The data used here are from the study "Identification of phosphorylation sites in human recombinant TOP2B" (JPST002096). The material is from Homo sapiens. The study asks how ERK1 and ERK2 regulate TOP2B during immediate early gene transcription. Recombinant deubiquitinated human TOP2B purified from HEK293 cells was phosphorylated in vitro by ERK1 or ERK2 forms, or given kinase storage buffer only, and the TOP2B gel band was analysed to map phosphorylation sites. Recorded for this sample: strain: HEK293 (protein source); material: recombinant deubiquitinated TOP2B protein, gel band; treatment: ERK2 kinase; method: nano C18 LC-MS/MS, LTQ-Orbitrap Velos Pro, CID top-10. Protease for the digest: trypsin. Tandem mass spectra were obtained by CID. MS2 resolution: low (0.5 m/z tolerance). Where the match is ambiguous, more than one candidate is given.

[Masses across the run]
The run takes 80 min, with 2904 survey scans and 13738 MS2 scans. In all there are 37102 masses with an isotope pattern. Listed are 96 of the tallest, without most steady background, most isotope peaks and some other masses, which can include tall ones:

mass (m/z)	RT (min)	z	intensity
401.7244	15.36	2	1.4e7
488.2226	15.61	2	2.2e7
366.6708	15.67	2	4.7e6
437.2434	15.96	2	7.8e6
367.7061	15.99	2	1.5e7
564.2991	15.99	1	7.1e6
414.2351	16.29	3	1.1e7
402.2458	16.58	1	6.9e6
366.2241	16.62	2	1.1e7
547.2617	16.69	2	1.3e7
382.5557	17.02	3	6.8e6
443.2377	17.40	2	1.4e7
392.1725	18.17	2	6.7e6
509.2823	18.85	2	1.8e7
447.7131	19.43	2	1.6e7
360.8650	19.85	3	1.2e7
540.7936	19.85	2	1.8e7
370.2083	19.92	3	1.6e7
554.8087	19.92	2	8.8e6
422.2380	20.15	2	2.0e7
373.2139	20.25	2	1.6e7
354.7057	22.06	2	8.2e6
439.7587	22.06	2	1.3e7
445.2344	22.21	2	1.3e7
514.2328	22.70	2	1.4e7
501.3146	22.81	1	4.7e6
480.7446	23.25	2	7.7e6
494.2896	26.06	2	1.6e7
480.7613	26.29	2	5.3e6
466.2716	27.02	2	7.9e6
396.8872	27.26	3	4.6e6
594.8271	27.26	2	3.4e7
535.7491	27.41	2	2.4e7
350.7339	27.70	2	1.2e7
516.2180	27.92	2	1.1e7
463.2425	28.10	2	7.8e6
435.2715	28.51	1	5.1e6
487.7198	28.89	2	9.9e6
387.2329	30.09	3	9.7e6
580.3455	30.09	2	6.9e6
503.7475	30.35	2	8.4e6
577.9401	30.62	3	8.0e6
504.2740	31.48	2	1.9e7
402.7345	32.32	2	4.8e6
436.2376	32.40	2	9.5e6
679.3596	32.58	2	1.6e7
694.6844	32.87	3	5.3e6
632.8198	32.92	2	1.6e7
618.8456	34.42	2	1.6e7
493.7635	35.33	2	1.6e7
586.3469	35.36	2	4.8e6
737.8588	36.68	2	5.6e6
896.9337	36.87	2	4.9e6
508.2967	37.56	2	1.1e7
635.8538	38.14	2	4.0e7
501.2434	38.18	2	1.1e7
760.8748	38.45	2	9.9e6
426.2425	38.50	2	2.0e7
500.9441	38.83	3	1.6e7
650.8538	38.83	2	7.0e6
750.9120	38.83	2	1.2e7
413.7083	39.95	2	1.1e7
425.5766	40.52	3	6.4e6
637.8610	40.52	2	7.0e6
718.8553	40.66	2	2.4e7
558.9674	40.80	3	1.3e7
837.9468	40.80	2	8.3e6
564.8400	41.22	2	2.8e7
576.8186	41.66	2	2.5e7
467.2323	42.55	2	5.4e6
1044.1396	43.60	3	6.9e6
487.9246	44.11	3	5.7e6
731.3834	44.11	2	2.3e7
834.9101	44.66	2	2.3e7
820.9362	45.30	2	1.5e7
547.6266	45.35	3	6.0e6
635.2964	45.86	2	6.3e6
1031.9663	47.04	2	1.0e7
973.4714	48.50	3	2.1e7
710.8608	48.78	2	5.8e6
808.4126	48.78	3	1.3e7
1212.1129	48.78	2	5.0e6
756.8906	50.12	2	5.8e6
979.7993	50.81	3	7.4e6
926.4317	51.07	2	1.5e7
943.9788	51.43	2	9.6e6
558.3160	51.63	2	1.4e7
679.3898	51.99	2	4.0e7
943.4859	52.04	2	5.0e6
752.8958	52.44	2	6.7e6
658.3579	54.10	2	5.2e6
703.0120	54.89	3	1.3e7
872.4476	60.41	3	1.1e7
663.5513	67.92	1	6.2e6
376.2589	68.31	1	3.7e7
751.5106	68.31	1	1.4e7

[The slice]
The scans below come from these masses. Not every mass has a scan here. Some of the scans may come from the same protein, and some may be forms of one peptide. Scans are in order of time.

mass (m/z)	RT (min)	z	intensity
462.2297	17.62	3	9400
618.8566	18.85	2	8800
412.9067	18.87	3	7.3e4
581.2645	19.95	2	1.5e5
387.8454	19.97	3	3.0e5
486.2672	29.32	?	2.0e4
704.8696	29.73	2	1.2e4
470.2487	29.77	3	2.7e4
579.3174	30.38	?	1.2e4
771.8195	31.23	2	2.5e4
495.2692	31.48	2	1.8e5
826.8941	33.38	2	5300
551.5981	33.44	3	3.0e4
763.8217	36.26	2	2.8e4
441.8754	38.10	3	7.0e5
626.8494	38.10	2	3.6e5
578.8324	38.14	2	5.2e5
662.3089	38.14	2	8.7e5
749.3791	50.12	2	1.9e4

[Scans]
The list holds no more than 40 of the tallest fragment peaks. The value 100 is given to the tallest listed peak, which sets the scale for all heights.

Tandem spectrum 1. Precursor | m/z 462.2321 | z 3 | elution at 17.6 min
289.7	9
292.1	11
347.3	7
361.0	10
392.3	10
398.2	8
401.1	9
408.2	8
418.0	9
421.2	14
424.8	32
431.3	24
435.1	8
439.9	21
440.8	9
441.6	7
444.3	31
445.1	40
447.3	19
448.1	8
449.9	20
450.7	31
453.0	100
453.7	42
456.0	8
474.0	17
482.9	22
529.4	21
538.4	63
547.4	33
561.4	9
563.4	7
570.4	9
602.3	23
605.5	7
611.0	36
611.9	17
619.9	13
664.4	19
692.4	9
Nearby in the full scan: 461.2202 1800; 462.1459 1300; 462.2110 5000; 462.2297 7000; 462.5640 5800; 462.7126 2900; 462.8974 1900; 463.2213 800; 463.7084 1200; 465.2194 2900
Top candidate: YKEYHTDTTVK
Confidence: 0.99
Source protein: DNA topoisomerase 2-beta (TOP2B, Q02880)
Interpreted peaks: 611.0 is b10-H2O++ or y10++, 547.4 is y9++, 431.3 is y4-NH3, 482.9 is y8++, 664.4 is y6, 421.2 is b3, 619.9 is b10++, 292.1 is b2, 401.1 is y7++, 570.4 is b9++, 561.4 is b9-H2O++, 347.3 is y3, 563.4 is y5

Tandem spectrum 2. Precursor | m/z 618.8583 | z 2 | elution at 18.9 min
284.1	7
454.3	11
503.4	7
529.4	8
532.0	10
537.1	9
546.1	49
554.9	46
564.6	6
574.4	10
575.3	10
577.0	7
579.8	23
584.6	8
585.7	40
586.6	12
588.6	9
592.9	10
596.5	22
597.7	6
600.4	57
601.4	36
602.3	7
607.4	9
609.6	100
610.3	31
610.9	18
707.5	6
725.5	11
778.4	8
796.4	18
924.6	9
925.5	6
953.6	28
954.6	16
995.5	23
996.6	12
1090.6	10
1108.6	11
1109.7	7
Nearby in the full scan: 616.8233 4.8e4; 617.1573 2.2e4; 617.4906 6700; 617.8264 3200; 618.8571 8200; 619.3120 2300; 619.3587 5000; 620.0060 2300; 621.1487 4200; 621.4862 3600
Top candidate: KLAQAEAAGLHK
Confidence: 0.99
Source protein: DNA topoisomerase 2-beta (TOP2B, Q02880)
Interpreted peaks: 609.6 is precursor-H2O++, 546.1 is b11++ or y11-H2O++, 554.9 is y11++, 953.6 is b10, 995.5 is y10, 596.5 is y6, 796.4 is y8, 954.6 is b10 isotope, 996.6 is y10 isotope, 725.5 is y7, 454.3 is y4, 1108.6 is y11, 1090.6 is b11, 924.6 is y9, 778.4 is y8-H2O, 1109.7 is y11 isotope, 284.1 is y2, 707.5 is y7-H2O, 597.7 is y6 isotope

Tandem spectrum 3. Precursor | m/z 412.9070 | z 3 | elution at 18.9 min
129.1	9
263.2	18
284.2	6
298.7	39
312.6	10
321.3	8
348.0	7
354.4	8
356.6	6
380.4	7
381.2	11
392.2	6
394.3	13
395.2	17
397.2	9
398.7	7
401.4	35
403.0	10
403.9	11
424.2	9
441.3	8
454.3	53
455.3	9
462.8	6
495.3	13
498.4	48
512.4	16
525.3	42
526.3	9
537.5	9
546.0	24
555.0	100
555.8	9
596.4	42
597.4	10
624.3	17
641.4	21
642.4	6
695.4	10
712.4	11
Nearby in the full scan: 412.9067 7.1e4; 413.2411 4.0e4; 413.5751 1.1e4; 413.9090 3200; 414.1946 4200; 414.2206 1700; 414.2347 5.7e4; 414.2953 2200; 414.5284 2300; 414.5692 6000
The same neutral mass as scan 2, in a different charge state and at about the same time. Recurring here: that scan's y2, y4, y6 and y11++.
Top candidate: KLAQAEAAGLHK
Confidence: 0.99
Source protein: DNA topoisomerase 2-beta (TOP2B, Q02880)
Interpreted peaks: 555.0 is y11++, 454.3 is y4, 498.4 is y10++, 525.3 is y5, 596.4 is y6, 298.7 is y6++, 546.0 is b11++ or y11-H2O++, 641.4 is b6, 263.2 is y5++, 624.3 is b6-NH3, 512.4 is b5, 495.3 is b5-NH3, 712.4 is b7, 597.4 is y6 isotope, 695.4 is b7-NH3, 455.3 is y4 isotope, 526.3 is y5 isotope, 129.1 is y1-H2O, 397.2 is y3, 424.2 is b4-NH3, 354.4 is y7-H2O++, 321.3 is b6++, 441.3 is b4, 380.4 is y3-NH3, 398.7 is y8++, 642.4 is b6 isotope, 356.6 is b7++, 462.8 is y9++, 284.2 is y2, 392.2 is b8++

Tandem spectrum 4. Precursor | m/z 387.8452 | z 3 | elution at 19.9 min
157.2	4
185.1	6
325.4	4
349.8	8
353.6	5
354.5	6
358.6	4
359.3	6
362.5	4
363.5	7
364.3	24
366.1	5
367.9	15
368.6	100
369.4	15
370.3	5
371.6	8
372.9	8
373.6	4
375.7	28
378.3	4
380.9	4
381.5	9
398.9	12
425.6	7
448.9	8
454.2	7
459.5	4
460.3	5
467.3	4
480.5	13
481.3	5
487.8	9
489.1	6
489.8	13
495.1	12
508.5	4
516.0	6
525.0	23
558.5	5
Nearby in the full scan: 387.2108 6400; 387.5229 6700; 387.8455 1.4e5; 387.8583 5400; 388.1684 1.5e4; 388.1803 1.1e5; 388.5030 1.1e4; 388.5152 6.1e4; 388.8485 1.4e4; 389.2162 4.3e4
Top candidate: LAQAEAAGLHK plus an iron(III) ion in place of three protons (+52.911 Da), site not determined
Confidence: 0.90
Source protein: DNA topoisomerase 2-beta (TOP2B, Q02880)
Interpreted peaks: 525.0 is y10++, 454.2 is y4, 185.1 is b2, 366.1 is b4-H2O

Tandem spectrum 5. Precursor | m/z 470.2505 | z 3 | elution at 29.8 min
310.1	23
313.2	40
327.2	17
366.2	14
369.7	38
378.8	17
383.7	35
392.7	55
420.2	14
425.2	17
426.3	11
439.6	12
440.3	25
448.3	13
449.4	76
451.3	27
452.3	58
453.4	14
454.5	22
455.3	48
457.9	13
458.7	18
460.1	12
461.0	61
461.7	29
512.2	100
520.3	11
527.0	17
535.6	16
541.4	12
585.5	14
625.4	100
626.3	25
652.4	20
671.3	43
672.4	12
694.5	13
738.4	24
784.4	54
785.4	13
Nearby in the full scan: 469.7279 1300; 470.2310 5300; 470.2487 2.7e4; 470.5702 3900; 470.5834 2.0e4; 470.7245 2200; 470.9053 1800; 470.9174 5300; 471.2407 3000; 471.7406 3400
Top candidate: GTDKTPALISDYK
Confidence: 0.99
Source protein: DNA topoisomerase 2-beta (TOP2B, Q02880)
Interpreted peaks: 625.4 is y5, 512.2 is y4, 449.4 is b9++, 392.7 is b8++, 784.4 is b8, 671.3 is b7, 313.2 is y5++, 369.7 is y6++, 383.7 is b8-H2O++, 440.3 is b9-H2O++, 626.3 is y5 isotope, 738.4 is y6, 310.1 is y2, 425.2 is y3, 327.2 is b7-H2O++, 785.4 is b8 isotope, 672.4 is b7 isotope, 541.4 is b11-H2O++

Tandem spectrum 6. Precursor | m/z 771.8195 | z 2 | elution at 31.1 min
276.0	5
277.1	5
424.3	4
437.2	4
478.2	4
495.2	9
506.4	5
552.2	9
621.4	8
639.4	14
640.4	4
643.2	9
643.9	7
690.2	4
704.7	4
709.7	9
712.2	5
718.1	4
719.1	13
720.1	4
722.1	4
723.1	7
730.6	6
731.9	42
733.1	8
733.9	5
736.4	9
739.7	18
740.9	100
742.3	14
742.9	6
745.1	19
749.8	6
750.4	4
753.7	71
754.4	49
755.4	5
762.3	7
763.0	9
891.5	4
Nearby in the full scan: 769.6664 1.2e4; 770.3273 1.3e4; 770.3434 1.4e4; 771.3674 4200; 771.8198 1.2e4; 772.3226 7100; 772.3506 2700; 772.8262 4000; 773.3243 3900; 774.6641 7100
Top candidate: none found

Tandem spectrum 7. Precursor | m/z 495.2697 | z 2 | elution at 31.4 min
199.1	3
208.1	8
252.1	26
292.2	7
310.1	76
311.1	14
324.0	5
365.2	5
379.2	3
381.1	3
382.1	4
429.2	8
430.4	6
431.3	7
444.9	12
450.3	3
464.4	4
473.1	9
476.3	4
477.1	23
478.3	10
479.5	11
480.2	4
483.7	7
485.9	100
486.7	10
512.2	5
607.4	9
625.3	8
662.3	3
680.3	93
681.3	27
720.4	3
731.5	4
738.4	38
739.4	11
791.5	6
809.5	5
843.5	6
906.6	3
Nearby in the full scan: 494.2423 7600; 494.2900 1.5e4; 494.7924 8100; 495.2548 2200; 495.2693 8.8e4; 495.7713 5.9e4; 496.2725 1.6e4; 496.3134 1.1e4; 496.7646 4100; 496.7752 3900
Against scan 5, the neutral mass is about 419.20 Da lighter. The peaks in common include that scan's y2, y4, y5 and y6. Moved by the same mass: scan 5's b7 to 252.1 (b3 here), b8 to 365.2 (b4 here).
Top candidate: T(-18.01)PALISDYK
Confidence: 0.70
Other contenders: other (confidence 0.30)
Source protein: DNA topoisomerase 2-beta (TOP2B, Q02880), if the peptide is right
Interpreted peaks: 485.9 is precursor-H2O++, 680.3 is b7, 310.1 is y2, 738.4 is y6, 681.3 is b7 isotope, 252.1 is b3, 444.9 is y8-H2O++, 739.4 is y6 isotope, 625.3 is y5, 292.2 is y2-H2O, 791.5 is y7-H2O, 843.5 is b8, 512.2 is y4, 809.5 is y7, 365.2 is b4, 450.3 is a5, 662.3 is b7-H2O, 720.4 is y6-H2O

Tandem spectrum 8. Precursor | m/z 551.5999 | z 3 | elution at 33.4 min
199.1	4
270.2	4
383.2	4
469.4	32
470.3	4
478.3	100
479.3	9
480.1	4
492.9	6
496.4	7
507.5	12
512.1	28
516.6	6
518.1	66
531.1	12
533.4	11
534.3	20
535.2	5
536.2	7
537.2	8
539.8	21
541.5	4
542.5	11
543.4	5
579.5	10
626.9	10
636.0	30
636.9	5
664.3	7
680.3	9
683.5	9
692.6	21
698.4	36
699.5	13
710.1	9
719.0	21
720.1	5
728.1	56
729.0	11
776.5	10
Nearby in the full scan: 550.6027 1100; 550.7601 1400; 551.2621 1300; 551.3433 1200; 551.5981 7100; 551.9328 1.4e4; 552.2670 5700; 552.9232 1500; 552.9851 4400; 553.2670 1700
Top candidate: TPALISDYKEYHTD
Confidence: 0.99
Source protein: DNA topoisomerase 2-beta (TOP2B, Q02880)
Interpreted peaks: 478.3 is y7++, 518.1 is y13+++, 728.1 is y12++, 698.4 is b7, 469.4 is y7-H2O++, 636.0 is y10++, 692.6 is y11++, 719.0 is y12-H2O++, 699.5 is b7 isotope, 507.5 is b13+++, 626.9 is y10-H2O++, 776.5 is y13++, 579.5 is y9++, 710.1 is b12++, 683.5 is y11-H2O++, 680.3 is b7-H2O, 664.3 is y5, 496.4 is b5, 199.1 is b2, 383.2 is b4, 270.2 is b3

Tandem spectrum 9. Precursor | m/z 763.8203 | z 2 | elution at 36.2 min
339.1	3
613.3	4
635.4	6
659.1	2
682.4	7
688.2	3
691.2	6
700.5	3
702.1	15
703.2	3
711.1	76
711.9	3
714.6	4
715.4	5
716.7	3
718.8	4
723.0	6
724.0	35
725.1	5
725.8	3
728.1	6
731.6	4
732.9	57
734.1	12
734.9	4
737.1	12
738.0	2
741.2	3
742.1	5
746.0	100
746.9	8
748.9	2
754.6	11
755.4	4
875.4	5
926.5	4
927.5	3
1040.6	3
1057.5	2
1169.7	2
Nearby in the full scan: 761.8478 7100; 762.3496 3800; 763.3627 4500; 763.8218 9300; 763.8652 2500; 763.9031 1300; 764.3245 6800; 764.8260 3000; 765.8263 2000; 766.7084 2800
Top candidate: EQVLEPMLNGTDK plus an iron(III) ion in place of three protons (+52.911 Da), site not determined
Confidence: 0.30
Other contenders: other (confidence 0.70)
Source protein: DNA topoisomerase 2-beta (TOP2B, Q02880), if the peptide is right
Interpreted peaks: 754.6 is precursor-H2O++, 875.4 is y8, 339.1 is b3-H2O, 1057.5 is y9

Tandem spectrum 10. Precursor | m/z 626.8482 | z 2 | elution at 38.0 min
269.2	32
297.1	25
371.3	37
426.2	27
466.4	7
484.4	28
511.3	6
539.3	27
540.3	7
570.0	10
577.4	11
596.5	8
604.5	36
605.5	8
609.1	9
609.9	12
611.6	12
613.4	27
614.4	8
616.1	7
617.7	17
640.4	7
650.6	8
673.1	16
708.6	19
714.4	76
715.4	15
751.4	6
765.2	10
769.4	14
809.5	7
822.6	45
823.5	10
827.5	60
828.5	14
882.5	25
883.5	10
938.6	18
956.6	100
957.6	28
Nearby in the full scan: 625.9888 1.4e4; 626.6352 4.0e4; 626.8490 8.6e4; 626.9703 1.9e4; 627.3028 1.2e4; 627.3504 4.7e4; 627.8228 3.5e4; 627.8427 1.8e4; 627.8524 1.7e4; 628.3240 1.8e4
Top candidate: NT(-18.01)VEITELPVR
Confidence: 0.80
Other contenders: NTVE(-18.01)ITELPVR (confidence 0.05); other (confidence 0.15)
The fragments leave the site open.
Source protein: DNA topoisomerase 2-beta (TOP2B, Q02880)
Interpreted peaks for the leading candidate: 956.6 is y8, 714.4 is y6, 827.5 is y7, 371.3 is y3, 269.2 is a3, 484.4 is y4, 957.6 is y8 isotope, 426.2 is b4, 539.3 is b5, 613.4 is y5, 297.1 is b3, 882.5 is b8, 938.6 is y8-H2O, 617.7 is precursor-H2O++, 715.4 is y6 isotope, 769.4 is b7, 828.5 is y7 isotope, 570.0 is y10++, 883.5 is b8 isotope, 614.4 is y5 isotope, 640.4 is b6, 809.5 is y7-H2O, 540.3 is b5 isotope, 466.4 is y4-H2O, 751.4 is b7-H2O, 511.3 is a5

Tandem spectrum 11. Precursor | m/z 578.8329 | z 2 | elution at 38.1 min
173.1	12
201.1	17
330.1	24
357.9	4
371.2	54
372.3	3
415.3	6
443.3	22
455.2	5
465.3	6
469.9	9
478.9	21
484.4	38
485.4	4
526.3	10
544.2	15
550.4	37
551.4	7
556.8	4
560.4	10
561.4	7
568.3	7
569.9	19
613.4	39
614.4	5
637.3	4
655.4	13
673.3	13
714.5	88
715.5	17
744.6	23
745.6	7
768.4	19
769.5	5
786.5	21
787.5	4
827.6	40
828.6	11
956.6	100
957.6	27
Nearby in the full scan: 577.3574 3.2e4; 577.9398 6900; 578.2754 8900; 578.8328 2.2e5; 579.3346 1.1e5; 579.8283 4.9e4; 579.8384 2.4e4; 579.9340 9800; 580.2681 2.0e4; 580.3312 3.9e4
Top candidate: TVEITELPVR
Confidence: 0.99
Source protein: DNA topoisomerase 2-beta (TOP2B, Q02880)
Interpreted peaks: 956.6 is y8, 714.5 is y6, 371.2 is y3, 827.6 is y7, 613.4 is y5, 484.4 is y4, 957.6 is y8 isotope, 330.1 is b3, 443.3 is b4, 478.9 is y8++, 786.5 is b7, 768.4 is b7-H2O, 569.9 is precursor-H2O++, 715.5 is y6 isotope, 201.1 is b2, 544.2 is b5, 655.4 is b6-H2O, 673.3 is b6, 173.1 is a2, 828.6 is y7 isotope, 526.3 is b5-H2O, 469.9 is y8-H2O++, 415.3 is a4, 614.4 is y5 isotope, 769.5 is b7-H2O isotope, 485.4 is y4 isotope, 787.5 is b7 isotope, 357.9 is y6++, 372.3 is y3 isotope

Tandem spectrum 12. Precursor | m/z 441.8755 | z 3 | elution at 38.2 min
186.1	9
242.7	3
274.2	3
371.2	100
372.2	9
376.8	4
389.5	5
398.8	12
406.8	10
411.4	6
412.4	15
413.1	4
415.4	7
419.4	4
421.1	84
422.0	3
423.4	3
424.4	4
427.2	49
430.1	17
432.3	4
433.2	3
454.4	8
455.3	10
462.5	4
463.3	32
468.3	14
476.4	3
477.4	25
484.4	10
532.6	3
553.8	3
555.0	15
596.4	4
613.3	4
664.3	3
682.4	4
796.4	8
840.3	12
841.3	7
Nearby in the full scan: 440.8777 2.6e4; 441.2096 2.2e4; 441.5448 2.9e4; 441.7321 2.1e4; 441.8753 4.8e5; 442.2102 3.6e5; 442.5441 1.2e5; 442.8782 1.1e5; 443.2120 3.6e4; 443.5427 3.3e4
Against scan 11, this peptide measures about 166.95 Da heavier. Shared peaks include scan 11's y3, y4 and y5. Shifted by that mass: scan 11's b6 to 840.3 (b7 here).
Top candidate: NTVEITELPVR plus an iron(III) ion in place of three protons (+52.911 Da), site not determined
Confidence: 0.90
Source protein: DNA topoisomerase 2-beta (TOP2B, Q02880)
Interpreted peaks: 371.2 is y3, 421.1 is b7++, 477.4 is b8++, 555.0 is y9++, 468.3 is b8-H2O++, 840.3 is b7, 484.4 is y4, 186.1 is y3++, 372.2 is y3 isotope, 841.3 is b7 isotope, 613.3 is y5, 242.7 is y4++, 274.2 is y2

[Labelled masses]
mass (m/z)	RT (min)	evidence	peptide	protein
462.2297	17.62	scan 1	YKEYHTDTTVK	TOP2B
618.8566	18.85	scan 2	KLAQAEAAGLHK	TOP2B
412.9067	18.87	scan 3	KLAQAEAAGLHK	TOP2B
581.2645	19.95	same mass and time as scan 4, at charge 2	LAQAEAAGLHK plus an iron(III) ion in place of three protons (+52.911 Da), site not determined	TOP2B
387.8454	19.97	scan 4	LAQAEAAGLHK with an iron(III) ion in place of three protons (+52.911 Da); the site is not settled	TOP2B
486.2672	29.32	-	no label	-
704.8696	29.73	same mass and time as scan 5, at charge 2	GTDKTPALISDYK	TOP2B
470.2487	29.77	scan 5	GTDKTPALISDYK	TOP2B
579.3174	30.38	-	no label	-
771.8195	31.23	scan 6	no label	-
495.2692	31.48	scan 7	T(-18.01)PALISDYK (uncertain)	TOP2B, if the peptide is right
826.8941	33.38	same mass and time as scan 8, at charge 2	TPALISDYKEYHTD	TOP2B
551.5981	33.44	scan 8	TPALISDYKEYHTD	TOP2B
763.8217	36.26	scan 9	EQVLEPMLNGTDK with an iron(III) ion in place of three protons (+52.911 Da); the site is not settled (only a guess)	TOP2B, if the peptide is right
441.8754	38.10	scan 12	NTVEITELPVR, carrying an iron(III) ion in place of three protons (+52.911 Da) at an undetermined site	TOP2B
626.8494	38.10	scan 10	NT(-18.01)VEITELPVR (site uncertain)	TOP2B
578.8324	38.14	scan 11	TVEITELPVR	TOP2B
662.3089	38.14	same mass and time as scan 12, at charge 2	NTVEITELPVR, carrying an iron(III) ion in place of three protons (+52.911 Da) at an undetermined site	TOP2B
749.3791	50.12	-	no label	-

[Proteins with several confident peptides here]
- Scans 1, 2, 3, 4, 5, 8, 10, 11 and 12: 7 peptides of DNA topoisomerase 2-beta (TOP2B, Q02880). These scans cover residues 940-950, 967-988 and 997-1008 of its 1626 residues. Scans 7 and 9 may belong here too.